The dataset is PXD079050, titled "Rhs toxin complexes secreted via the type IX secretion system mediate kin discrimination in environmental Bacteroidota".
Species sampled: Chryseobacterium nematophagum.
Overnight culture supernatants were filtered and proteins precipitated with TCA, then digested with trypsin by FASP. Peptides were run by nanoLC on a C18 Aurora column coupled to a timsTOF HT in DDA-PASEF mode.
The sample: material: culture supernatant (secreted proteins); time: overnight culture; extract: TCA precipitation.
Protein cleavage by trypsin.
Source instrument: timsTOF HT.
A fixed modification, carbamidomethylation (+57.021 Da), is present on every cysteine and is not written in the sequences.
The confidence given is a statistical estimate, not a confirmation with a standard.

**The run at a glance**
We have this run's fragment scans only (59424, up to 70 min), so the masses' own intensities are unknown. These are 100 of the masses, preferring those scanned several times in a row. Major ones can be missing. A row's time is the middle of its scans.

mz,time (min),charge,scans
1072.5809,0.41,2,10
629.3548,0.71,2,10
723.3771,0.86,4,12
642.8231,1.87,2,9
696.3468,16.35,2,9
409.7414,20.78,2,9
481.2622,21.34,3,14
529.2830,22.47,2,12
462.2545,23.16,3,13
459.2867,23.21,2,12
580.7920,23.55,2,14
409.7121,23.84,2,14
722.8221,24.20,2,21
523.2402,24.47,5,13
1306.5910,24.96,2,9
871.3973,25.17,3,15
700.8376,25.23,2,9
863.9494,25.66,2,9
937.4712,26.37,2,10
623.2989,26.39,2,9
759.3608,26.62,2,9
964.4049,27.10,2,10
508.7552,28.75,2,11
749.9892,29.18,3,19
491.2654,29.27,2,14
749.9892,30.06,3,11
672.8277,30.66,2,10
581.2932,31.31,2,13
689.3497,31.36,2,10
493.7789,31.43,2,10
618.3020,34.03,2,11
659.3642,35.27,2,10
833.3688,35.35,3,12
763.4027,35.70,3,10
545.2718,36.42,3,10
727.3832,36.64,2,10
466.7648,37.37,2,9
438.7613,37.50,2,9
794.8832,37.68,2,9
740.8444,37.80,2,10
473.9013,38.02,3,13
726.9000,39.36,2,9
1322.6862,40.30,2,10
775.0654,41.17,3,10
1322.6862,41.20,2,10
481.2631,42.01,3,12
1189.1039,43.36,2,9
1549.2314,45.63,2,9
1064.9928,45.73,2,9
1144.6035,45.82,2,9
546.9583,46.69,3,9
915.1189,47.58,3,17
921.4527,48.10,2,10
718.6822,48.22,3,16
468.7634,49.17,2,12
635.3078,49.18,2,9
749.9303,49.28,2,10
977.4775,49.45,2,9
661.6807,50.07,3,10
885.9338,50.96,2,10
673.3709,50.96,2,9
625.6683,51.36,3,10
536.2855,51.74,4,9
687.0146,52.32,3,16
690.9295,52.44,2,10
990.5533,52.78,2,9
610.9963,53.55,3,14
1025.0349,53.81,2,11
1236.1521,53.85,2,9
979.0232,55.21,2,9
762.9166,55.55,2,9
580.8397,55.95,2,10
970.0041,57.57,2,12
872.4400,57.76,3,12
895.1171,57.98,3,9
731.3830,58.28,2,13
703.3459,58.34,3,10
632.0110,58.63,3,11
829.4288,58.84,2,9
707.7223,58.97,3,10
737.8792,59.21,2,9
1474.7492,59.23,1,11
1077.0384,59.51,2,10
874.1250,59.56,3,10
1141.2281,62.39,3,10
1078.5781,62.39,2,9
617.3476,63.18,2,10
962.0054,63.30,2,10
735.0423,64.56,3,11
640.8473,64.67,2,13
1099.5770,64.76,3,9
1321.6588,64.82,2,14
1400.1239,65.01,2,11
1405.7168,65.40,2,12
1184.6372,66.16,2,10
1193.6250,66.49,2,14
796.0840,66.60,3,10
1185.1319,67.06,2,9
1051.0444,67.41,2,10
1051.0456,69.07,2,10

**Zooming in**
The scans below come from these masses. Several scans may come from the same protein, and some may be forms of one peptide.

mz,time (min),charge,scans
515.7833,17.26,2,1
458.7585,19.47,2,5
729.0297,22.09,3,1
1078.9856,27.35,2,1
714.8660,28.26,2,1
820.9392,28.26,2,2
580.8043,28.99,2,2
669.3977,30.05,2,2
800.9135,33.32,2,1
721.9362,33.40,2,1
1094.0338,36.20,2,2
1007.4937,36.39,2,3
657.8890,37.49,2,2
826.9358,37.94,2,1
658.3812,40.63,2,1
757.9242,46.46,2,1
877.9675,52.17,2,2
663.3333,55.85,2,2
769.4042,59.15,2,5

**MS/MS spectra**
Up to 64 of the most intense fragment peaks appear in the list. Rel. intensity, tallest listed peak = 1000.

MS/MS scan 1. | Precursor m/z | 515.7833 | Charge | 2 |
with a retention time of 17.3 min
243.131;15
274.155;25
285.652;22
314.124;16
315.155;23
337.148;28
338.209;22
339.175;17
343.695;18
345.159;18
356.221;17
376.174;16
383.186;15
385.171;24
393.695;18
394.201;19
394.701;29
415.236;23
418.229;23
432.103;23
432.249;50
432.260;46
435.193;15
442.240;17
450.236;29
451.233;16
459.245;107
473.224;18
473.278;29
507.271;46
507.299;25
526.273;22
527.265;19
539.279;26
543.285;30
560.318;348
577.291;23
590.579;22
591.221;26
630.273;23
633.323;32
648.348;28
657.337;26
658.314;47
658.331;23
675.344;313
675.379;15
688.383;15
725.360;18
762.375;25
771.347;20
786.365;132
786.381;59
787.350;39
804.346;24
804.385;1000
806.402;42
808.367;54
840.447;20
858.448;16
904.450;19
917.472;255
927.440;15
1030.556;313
Fragment assignments:
ion	m/z
y3 +KER	432.260
y4 +Q	560.318
y5 +D	675.344
y6 +E	804.385
y7 +L	917.472
y7^2	459.245
b3 +LLE	356.221
y3-NH3	415.236
y4-NH3	543.285
y5-H2O	657.337
y5-NH3	658.314
y6-H2O	786.381
y6-NH3	787.350
y6-H2O^2	393.695
y7-H2O^2	450.236
b3-H2O	338.209
p-NH3^2	507.271
p	1030.556
Peptide matches:
1. LLEDQKER: secure
Protein: PQQ-dependent sugar dehydrogenase (D1632_01500, A0A3M7LF16)

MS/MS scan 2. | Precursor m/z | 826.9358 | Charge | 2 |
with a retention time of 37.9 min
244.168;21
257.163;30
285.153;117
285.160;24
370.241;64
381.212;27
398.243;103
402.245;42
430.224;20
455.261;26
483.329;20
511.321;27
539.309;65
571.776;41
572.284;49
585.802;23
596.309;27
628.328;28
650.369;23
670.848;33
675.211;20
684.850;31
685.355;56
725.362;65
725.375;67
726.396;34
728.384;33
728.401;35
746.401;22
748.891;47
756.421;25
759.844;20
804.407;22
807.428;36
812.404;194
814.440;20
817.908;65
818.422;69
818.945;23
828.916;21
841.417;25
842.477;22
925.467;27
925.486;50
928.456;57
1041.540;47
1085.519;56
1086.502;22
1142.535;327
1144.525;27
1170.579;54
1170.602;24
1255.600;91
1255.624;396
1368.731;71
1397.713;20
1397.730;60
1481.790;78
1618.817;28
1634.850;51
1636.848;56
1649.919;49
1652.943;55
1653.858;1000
Fragment assignments:
ion	m/z
y3 +INR	402.245
y4 +H	539.309
y6 +GE	725.375
y7 +S	812.404
y8 +L	925.486
y9 +C	1085.519
y10 +G	1142.535
y10^2	571.776
y11 +I	1255.624
y12 +I	1368.731
y12^2	684.850
y13 +L	1481.790
b3 +GNL	285.153
b4 +I	398.243
b5 +I	511.321
b7 +GC	728.384
b4-NH3	381.212
a3	257.163
a5	483.329
p-NH3^2	818.422
Peptide matches:
1. GNLIIGCLSGEHINR: secure
Protein: PQQ-dependent sugar dehydrogenase (D1632_01500, A0A3M7LF16)

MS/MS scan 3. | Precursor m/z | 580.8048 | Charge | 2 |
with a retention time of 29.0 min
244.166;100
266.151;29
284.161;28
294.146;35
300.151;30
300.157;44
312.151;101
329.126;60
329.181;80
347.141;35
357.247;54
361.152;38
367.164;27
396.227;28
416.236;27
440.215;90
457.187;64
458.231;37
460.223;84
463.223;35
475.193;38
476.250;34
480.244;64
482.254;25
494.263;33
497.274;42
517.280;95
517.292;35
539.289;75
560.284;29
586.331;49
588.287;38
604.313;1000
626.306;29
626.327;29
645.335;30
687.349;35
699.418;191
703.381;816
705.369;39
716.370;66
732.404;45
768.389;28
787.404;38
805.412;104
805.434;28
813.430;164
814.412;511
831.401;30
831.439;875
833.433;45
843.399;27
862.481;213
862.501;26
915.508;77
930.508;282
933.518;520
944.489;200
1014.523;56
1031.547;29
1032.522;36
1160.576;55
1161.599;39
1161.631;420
Fragment assignments:
ion	m/z
y2 +PK	244.166
y3 +L	357.247
y4 +C	517.280
y5 +S	604.313
y6 +V	703.381
y7 +Q	831.439
y8 +V	930.508
y9 +T	1031.547
y5-NH3^2	294.146
y7-H2O	813.430
y7-NH3	814.412
y9-NH3	1014.523
b4-H2O	440.215
internal VSC-H2O	329.126
internal TVQ	329.181
internal VSC	347.141
internal SCL	361.152
internal VSCL	460.223
Peptide matches:
1. ETVQVSCLPK: secure
Protein: RidA family protein (D1631_01585, A0A3M7TCN2)

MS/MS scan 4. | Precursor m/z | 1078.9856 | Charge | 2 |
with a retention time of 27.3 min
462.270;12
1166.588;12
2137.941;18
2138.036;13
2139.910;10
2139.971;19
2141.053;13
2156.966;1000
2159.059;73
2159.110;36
Fragment assignments:
ion	m/z
y4	462.270
y10	1166.588
p	2156.966
Peptide matches:
1. SDESVETENPNSDYKPAFK: uncertain
Protein: PQQ-dependent sugar dehydrogenase (D1632_01500, A0A3M7LF16), if the peptide is right

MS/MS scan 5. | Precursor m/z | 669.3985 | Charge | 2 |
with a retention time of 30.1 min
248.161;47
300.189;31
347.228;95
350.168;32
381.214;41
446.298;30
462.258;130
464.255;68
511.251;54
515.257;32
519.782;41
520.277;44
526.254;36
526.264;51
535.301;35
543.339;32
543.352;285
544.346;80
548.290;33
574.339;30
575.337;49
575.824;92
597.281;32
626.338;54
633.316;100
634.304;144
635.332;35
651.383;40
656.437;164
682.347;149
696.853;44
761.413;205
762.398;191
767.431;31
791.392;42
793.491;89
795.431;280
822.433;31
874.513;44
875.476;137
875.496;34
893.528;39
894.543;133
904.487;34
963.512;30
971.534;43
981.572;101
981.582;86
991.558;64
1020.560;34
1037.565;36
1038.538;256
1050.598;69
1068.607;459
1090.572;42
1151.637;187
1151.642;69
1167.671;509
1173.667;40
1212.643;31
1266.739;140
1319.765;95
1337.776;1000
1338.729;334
Fragment assignments:
ion	m/z
y3 +TVK	347.228
y4 +V	446.298
y5 +P	543.352
y6 +L	656.437
y7 +H	793.491
y8 +T	894.543
y9 +S	981.572
y10 +S	1068.607
y11 +V	1167.671
y12 +V	1266.739
b7	682.347
b8 +L	795.431
b10 +PV	991.558
y10-H2O	1050.598
y11-H2O^2	575.337
y11-NH3^2	575.824
b12-H2O	1173.667
p	1337.776
internal VTV	300.189
Peptide matches:
1. AVVSSTHLPVTVK: secure
Protein: tRNA-dihydrouridine synthase (dusB, A0A3M7L5S2)

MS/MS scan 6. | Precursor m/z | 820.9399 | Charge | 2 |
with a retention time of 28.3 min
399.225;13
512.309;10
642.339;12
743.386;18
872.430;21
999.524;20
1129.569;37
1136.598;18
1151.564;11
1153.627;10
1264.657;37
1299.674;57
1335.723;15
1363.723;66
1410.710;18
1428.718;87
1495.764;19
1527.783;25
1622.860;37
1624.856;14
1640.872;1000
Fragment assignments:
ion	m/z
y5	642.339
y6 +T	743.386
y7 +E	872.430
y9 +EK	1129.569
y11 +GI	1299.674
y12 +E	1428.718
y13 +V	1527.783
b4	399.225
b5 +I	512.309
b10	1136.598
b11 +Q	1264.657
b12 +V	1363.723
y12-H2O	1410.710
a12	1335.723
p	1640.872
Peptide matches:
1. LVEGIEKETHQVMK: secure
Protein: RidA family protein (D1631_01585, A0A3M7TCN2)

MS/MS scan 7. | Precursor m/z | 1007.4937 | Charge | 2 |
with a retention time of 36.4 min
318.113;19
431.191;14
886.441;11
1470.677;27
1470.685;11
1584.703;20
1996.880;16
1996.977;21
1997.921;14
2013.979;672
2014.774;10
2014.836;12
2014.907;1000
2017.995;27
Fragment assignments:
ion	m/z
y15^2	886.441
p	2013.979
Peptide matches:
1. NQLDGTDKYEILNYEAK: uncertain
Protein: Insulinase family protein (D1632_06190, A0A3M7L9I9), if the peptide is right

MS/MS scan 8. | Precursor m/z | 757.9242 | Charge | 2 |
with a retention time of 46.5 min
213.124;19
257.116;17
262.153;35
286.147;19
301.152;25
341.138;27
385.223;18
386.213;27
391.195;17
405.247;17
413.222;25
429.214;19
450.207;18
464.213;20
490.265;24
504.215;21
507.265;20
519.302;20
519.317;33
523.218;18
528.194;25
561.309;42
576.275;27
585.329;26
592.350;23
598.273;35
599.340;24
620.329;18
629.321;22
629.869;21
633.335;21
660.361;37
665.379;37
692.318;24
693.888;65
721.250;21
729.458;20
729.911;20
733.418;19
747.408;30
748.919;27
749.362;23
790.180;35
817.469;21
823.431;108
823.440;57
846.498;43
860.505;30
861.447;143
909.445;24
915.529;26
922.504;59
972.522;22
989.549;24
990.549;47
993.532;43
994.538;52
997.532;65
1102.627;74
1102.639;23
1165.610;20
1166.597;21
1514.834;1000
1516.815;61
Fragment assignments:
ion	m/z
y5	633.335
y7 +DI	861.447
y8 +K	989.549
y9 +L	1102.627
y11^2 +GV	629.869
y12^2 +A	665.379
y13^2 +G	693.888
b6	413.222
b11	997.532
y8-NH3	972.522
y10-H2O^2	592.350
b11-H2O^2	490.265
p-H2O^2	748.919
p	1514.834
Peptide matches:
1. GAGAGVLKDIDLMVR: secure
Protein: tRNA-dihydrouridine synthase (dusB, A0A3M7L5S2)

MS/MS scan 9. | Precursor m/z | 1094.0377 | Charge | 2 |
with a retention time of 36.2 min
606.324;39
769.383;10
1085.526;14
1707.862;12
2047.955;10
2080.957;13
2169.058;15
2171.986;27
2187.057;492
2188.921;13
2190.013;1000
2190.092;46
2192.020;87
Fragment assignments:
ion	m/z
y16	1707.862
p-NH3^2	1085.526
p	2187.057
Peptide matches:
1. TNYTPHVDCGDNVIVLNAGK: uncertain
Protein: Large ribosomal subunit protein uL13 (rplM, A0A3M7L632), if the peptide is right

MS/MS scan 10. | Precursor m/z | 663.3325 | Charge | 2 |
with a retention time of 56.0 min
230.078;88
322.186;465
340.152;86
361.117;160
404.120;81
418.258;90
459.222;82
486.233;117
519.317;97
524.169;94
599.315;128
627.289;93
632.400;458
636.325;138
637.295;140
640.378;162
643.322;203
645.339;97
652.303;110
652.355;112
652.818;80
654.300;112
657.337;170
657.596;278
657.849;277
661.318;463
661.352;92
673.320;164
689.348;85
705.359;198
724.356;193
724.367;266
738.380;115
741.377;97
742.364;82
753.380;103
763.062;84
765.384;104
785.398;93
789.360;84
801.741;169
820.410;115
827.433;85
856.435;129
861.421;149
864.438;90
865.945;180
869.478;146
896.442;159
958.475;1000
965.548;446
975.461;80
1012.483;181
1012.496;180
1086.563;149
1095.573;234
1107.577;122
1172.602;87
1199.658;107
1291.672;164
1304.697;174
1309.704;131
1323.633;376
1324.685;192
Fragment assignments:
ion	m/z
y5	519.317
y6 +L	632.400
y8 +FW	965.548
b2 +DN	230.078
b3 +M	361.117
Peptide matches:
1. DNMFWLTSIAK: probable
Protein: Insulinase family protein (D1632_06190, A0A3M7L9I9)

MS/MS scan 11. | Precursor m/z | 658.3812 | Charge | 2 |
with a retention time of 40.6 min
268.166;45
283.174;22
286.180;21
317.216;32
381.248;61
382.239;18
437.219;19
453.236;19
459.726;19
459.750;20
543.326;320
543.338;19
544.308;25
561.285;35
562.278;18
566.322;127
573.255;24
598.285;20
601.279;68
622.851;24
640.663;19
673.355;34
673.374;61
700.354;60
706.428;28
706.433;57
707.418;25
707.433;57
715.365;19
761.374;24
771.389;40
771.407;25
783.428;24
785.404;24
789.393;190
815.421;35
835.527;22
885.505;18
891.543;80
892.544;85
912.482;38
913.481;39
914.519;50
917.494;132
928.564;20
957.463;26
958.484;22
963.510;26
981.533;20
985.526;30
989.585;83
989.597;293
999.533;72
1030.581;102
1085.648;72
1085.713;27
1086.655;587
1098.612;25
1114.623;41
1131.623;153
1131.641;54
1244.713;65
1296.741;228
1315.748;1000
Fragment assignments:
ion	m/z
y3 +VAK	317.216
y5 +Q(+0.98)D	561.285
y7 +DL	789.393
y8 +K	917.494
y9 +I	1030.581
y10 +T	1131.623
y10^2	566.322
y11 +L	1244.713
y11^2	622.851
b3 +ALT	286.180
b9	999.533
b10 +V	1098.612
y7-H2O	771.389
b3-H2O	268.166
b4-H2O	381.248
b9-H2O	981.533
p	1315.748
Peptide matches:
1. ALTIKDLQ(+0.98)DVAK: secure
Protein: Insulinase family protein (D1632_06190, A0A3M7L9I9)

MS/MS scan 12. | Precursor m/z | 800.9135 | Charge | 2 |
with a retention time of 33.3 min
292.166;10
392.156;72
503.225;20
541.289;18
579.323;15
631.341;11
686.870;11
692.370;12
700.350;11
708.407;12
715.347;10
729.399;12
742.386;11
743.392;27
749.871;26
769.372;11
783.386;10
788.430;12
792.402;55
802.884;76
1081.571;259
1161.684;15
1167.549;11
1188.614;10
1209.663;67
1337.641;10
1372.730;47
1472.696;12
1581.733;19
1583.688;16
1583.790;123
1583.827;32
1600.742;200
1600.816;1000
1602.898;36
Fragment assignments:
ion	m/z
y5	579.323
y6 +Y	742.386
y9 +PEI	1081.571
y9^2	541.289
y10 +K	1209.663
y11 +Y	1372.730
y11^2	686.870
b3 +NNY	392.156
b4-NH3	503.225
p-NH3^2	792.402
p	1600.816
Peptide matches:
1. NNYKPEIYAYGIR: probable
Protein: PQQ-dependent sugar dehydrogenase (D1632_01500, A0A3M7LF16)

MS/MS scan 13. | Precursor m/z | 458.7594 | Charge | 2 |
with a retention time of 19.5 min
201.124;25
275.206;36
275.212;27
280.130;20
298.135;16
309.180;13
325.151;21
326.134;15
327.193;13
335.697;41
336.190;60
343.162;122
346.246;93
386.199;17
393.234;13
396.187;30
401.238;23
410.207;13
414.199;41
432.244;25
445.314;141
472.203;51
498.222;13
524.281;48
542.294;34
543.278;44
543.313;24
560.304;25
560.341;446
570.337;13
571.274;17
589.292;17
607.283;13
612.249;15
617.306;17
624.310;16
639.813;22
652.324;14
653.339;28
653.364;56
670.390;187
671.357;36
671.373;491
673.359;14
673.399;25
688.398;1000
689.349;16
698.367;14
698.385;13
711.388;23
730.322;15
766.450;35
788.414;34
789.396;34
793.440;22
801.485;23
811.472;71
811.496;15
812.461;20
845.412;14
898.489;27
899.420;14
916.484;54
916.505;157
Fragment assignments:
ion	m/z
y2 +KK	275.206
y3 +A	346.246
y4 +V	445.314
y5 +D	560.341
y6 +Q	688.398
y7 +L	801.485
b4	472.203
b5 +V	571.274
y5-NH3	543.313
y6-H2O	670.390
y6-NH3	671.373
y6-H2O^2	335.697
y6-NH3^2	336.190
a2	201.124
a5	543.278
p	916.505
internal QDV	343.162
internal QDVA	414.199
Peptide matches:
1. DLQDVAKK: secure
Protein: Insulinase family protein (D1632_06190, A0A3M7L9I9)

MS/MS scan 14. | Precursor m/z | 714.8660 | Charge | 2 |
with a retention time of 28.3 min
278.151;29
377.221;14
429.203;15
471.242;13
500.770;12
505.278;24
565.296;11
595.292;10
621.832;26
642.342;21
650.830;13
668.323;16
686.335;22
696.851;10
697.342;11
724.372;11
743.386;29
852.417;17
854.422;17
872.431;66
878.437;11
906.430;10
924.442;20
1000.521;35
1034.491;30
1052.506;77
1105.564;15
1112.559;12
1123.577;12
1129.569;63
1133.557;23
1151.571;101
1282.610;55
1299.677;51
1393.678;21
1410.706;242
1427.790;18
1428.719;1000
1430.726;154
Relative to scan 6, this peptide measures about 212.15 Da lighter. Shared peaks include that scan's y5, y6, y7, y9 and y11. Shifted by that mass: scan 6's b10 to 924.442 (b8 here), b11 to 1052.506 (b9 here), b12 to 1151.571 (b10 here).
Fragment assignments:
ion	m/z
y2 +MK	278.151
y3 +V	377.221
y4 +Q	505.278
y5 +H	642.342
y6 +T	743.386
y7 +E	872.431
y8 +K	1000.521
y8^2	500.770
y9 +E	1129.569
y9^2	565.296
y10^2 +I	621.832
y11 +G	1299.677
b4	429.203
b6 +KE	686.335
b8 +TH	924.442
b9 +Q	1052.506
b10 +V	1151.571
b11 +M	1282.610
y7-H2O	854.422
y9-NH3	1112.559
b6-H2O	668.323
b8-H2O	906.430
b9-H2O	1034.491
b10-H2O	1133.557
a10	1123.577
p	1428.719
Peptide matches:
1. EGIEKETHQVMK: secure
Protein: RidA family protein (D1631_01585, A0A3M7TCN2)

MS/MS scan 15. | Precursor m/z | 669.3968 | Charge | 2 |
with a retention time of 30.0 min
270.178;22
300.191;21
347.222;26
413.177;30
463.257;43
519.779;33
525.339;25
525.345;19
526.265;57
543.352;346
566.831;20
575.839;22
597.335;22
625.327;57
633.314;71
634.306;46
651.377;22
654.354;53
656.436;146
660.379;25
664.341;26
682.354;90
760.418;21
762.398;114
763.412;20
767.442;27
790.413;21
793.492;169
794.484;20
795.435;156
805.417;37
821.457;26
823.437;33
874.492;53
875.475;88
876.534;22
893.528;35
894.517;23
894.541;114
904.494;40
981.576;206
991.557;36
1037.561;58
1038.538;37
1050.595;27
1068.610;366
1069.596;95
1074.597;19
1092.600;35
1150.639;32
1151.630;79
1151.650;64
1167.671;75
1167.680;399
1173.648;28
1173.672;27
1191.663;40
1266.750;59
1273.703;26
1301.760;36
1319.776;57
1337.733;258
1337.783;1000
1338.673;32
The same precursor as scan 5 and at about the same time. Shared peaks include that scan's y5, y6, y7, y8, y9, y10, y11 and y12.
Fragment assignments:
ion	m/z
y5	543.352
y6 +L	656.436
y7 +H	793.492
y8 +T	894.541
y9 +S	981.576
y10 +S	1068.610
y11 +V	1167.671
y12 +V	1266.750
b3 +AVV	270.178
b7	682.354
b8 +L	795.435
b10 +PV	991.557
b11 +T	1092.600
b12 +V	1191.663
y5-H2O	525.339
y8-H2O	876.534
y10-H2O	1050.595
y11-NH3	1150.639
b7-H2O	664.341
b9-H2O	874.492
b11-H2O	1074.597
b12-H2O	1173.672
a7	654.354
a8	767.442
p-H2O^2	660.379
p	1337.783
internal VTV	300.191
internal SSTH	413.177
Peptide matches:
1. AVVSSTHLPVTVK: secure
Protein: tRNA-dihydrouridine synthase (dusB, A0A3M7L5S2)

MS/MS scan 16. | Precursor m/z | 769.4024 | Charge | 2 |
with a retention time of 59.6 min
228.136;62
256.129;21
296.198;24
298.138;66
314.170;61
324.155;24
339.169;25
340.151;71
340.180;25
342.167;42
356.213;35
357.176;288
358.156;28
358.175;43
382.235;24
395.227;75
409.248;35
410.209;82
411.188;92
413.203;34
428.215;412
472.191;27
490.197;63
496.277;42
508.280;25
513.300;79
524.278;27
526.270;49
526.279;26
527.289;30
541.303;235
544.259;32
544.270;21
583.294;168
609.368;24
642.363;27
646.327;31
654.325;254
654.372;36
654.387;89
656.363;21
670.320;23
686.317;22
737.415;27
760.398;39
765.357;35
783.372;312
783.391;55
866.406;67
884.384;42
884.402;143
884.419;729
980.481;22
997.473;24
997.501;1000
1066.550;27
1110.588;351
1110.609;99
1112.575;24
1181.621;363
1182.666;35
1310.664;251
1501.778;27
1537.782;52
Fragment assignments:
ion	m/z
y3 +TFK	395.227
y4 +M	526.270
y5 +G	583.294
y6 +A	654.325
y7 +E	783.372
y8 +T	884.419
y9 +L	997.501
y10 +I	1110.588
y11 +A	1181.621
y12 +E	1310.664
b2 +NL	228.136
b3 +E	357.176
b4 +A	428.215
b5 +I	541.303
b6 +L	654.387
y7-H2O	765.357
y8-H2O	866.406
y9-NH3	980.481
b3-H2O	339.169
b3-NH3	340.151
b4-H2O	410.209
b4-NH3	411.188
b5-NH3	524.278
b7-H2O	737.415
a5	513.300
p-H2O^2	760.398
internal LEA	314.170
Peptide matches:
1. NLEAILTEAGMTFK: secure
Protein: RidA family protein (D1631_01585, A0A3M7TCN2)

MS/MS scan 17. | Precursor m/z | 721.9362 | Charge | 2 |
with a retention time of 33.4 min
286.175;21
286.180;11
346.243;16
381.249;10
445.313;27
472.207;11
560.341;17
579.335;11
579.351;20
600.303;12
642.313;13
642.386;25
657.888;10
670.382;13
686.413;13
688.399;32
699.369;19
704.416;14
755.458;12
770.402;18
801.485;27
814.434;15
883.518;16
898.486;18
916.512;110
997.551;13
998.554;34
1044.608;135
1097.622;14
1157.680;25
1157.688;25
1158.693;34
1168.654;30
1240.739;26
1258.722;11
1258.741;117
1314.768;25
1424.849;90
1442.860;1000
Relative to scan 13, this peptide measures about 526.35 Da heavier. Shared peaks include that scan's y3, y4, y5, y6 and y7. Moved by the same mass: scan 13's b4 to 998.554 (b9 here), b5 to 1097.622 (b10 here).
Fragment assignments:
ion	m/z
y3 +AKK	346.243
y4 +V	445.313
y5 +D	560.341
y6 +Q	688.399
y7 +L	801.485
y8 +D	916.512
y9 +K	1044.608
y10 +I	1157.688
y10^2	579.351
y11 +T	1258.741
y12^2 +L	686.413
b3 +ALT	286.175
b6 +IKD	642.386
b7 +L	755.458
b8 +Q	883.518
b9 +D	998.554
b10 +V	1097.622
b11 +A	1168.654
y6-H2O	670.382
y8-H2O	898.486
y11-H2O	1240.739
b4-H2O	381.249
p	1442.860
internal DLQD	472.207
y10 M+1	1158.693
Peptide matches:
1. ALTIKDLQDVAKK: secure
Protein: Insulinase family protein (D1632_06190, A0A3M7L9I9)

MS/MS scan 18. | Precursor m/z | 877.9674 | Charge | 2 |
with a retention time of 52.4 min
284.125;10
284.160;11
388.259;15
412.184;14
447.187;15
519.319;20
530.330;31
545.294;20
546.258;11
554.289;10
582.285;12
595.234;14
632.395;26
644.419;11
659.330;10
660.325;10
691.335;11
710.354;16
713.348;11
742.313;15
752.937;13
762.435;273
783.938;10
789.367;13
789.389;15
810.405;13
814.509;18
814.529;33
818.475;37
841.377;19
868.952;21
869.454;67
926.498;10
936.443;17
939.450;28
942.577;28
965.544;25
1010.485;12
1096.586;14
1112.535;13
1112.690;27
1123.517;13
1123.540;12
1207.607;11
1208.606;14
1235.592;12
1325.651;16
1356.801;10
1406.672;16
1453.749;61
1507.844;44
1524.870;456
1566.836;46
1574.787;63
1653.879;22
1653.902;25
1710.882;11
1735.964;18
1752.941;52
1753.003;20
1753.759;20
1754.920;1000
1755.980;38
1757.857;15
Compared with scan 10, this peptide measures about 429.27 Da heavier. The peaks in common include scan 10's y5, y6 and y8.
Fragment assignments:
ion	m/z
y5	519.319
y6 +L	632.395
y7 +W	818.475
y8 +F	965.544
y9 +M	1096.586
y11 +DN	1325.651
y12 +K	1453.749
y13 +L	1566.836
y14 +S	1653.879
b5	545.294
b6 +N	659.330
b9 +MFW	1123.517
b3-H2O	284.160
b11-H2O^2	660.325
b12-H2O	1406.672
p-H2O^2	868.952
p-NH3^2	869.454
p	1754.920
Peptide matches:
1. TSLKDNMFWLTSIAK: probable
Protein: Insulinase family protein (D1632_06190, A0A3M7L9I9)

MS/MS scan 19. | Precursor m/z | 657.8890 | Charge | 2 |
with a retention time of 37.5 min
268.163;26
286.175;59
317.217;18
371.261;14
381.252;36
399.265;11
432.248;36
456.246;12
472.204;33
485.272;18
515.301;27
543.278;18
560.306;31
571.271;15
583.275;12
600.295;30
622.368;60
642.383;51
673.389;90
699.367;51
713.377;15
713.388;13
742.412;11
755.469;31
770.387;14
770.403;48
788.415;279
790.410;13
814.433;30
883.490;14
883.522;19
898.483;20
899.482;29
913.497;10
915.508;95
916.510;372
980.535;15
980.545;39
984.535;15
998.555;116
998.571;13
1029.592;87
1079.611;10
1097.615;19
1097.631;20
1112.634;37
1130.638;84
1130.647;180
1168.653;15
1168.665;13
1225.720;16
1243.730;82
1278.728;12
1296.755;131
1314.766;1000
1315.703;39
Relative to scan 11, the neutral mass is about 0.98 Da lighter. The peaks in common include that scan's b3 and y3. Shifted by that mass: that scan's b9 to 998.555, b10 to 1097.615, y5 to 560.306, y7 to 788.415, y8 to 916.510.
Fragment assignments:
ion	m/z
y3 +VAK	317.217
y4 +D	432.248
y5 +Q	560.306
y6 +L	673.389
y7 +D	788.415
y8 +K	916.510
y9 +I	1029.592
y9^2	515.301
y10 +T	1130.638
y11 +L	1243.730
y11^2	622.368
b3 +ALT	286.175
b4 +I	399.265
b6 +KD	642.383
b7 +L	755.469
b8 +Q	883.522
b9 +D	998.555
b10 +V	1097.615
b11 +A	1168.653
y5-NH3	543.278
y7-H2O	770.403
y8-H2O	898.483
y8-NH3	899.482
y10-H2O	1112.634
y11-H2O	1225.720
b3-H2O	268.163
b4-H2O	381.252
b9-H2O	980.545
b10-H2O	1079.611
p	1314.766
internal LQDV	456.246
internal DLQD	472.204
internal KDLQ	485.272
Peptide matches:
1. ALTIKDLQDVAK: secure
Protein: Insulinase family protein (D1632_06190, A0A3M7L9I9)

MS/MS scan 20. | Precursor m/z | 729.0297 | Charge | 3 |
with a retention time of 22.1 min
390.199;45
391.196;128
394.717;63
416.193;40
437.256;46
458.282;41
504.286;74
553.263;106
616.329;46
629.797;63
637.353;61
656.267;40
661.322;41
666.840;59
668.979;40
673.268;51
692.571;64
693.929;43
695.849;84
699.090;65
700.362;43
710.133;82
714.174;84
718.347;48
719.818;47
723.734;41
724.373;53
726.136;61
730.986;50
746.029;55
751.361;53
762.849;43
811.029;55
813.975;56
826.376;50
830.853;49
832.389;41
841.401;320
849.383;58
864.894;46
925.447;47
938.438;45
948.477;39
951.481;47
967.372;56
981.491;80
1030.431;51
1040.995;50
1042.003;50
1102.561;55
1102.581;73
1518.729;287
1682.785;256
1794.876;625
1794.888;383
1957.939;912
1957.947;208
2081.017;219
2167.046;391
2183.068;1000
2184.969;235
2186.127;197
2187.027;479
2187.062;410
Fragment assignments:
ion	m/z
y6	700.362
y9 +HKH	1102.581
y11^2 +TE	666.840
y13 +EG	1518.729
y14^2 +Y	841.401
y15 +L	1794.876
y16 +Y	1957.939
b3 +NLY	391.196
b4 +L	504.286
y13-NH3^2	751.361
y14-H2O^2	832.389
Peptide matches:
1. NLYLYEGTEHKHEAQQPK: probable
Protein: Large ribosomal subunit protein uL13 (rplM, A0A3M7L632)

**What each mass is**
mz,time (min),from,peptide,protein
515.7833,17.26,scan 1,LLEDQKER,PQQ-dependent sugar dehydrogenase (A0A3M7LF16)
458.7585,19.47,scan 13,DLQDVAKK,Insulinase family protein (A0A3M7L9I9)
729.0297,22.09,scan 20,NLYLYEGTEHKHEAQQPK,rplM
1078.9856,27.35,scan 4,SDESVETENPNSDYKPAFK (uncertain),"PQQ-dependent sugar dehydrogenase (A0A3M7LF16), if the peptide is right"
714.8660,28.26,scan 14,EGIEKETHQVMK,RidA family protein (A0A3M7TCN2)
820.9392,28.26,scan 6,LVEGIEKETHQVMK,RidA family protein (A0A3M7TCN2)
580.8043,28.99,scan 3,ETVQVSCLPK,RidA family protein (A0A3M7TCN2)
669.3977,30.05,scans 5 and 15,AVVSSTHLPVTVK,dusB
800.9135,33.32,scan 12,NNYKPEIYAYGIR,PQQ-dependent sugar dehydrogenase (A0A3M7LF16)
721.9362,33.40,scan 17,ALTIKDLQDVAKK,Insulinase family protein (A0A3M7L9I9)
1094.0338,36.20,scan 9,TNYTPHVDCGDNVIVLNAGK (uncertain),"rplM, if the peptide is right"
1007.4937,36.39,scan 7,NQLDGTDKYEILNYEAK (uncertain),"Insulinase family protein (A0A3M7L9I9), if the peptide is right"
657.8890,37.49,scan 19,ALTIKDLQDVAK,Insulinase family protein (A0A3M7L9I9)
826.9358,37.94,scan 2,GNLIIGCLSGEHINR,PQQ-dependent sugar dehydrogenase (A0A3M7LF16)
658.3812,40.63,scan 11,ALTIKDLQ(+0.98)DVAK,Insulinase family protein (A0A3M7L9I9)
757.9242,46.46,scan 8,GAGAGVLKDIDLMVR,dusB
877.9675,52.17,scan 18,TSLKDNMFWLTSIAK,Insulinase family protein (A0A3M7L9I9)
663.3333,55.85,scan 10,DNMFWLTSIAK,Insulinase family protein (A0A3M7L9I9)
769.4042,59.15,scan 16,NLEAILTEAGMTFK,RidA family protein (A0A3M7TCN2)

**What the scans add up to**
- Scans 1, 2 and 12: 3 peptides of PQQ-dependent sugar dehydrogenase (D1632_01500, A0A3M7LF16). These scans cover residues 242-254, 343-357 and 371-378 of its 405 residues. Scan 4 may belong here too.
- Scans 3, 6, 14 and 16: 4 peptides of RidA family protein (D1631_01585, A0A3M7TCN2). These scans cover residues 42-69 and 104-113 of its 126 residues.
- Scans 5, 8 and 15: 2 peptides of tRNA-dihydrouridine synthase (dusB, A0A3M7L5S2). These scans cover residues 111-125 and 129-141 of its 331 residues.
- Scans 10, 11, 13, 17, 18 and 19: 5 peptides of Insulinase family protein (D1632_06190, A0A3M7L9I9). These scans cover residues 869-883 and 903-915 of its 952 residues. Scan 7 may belong here too.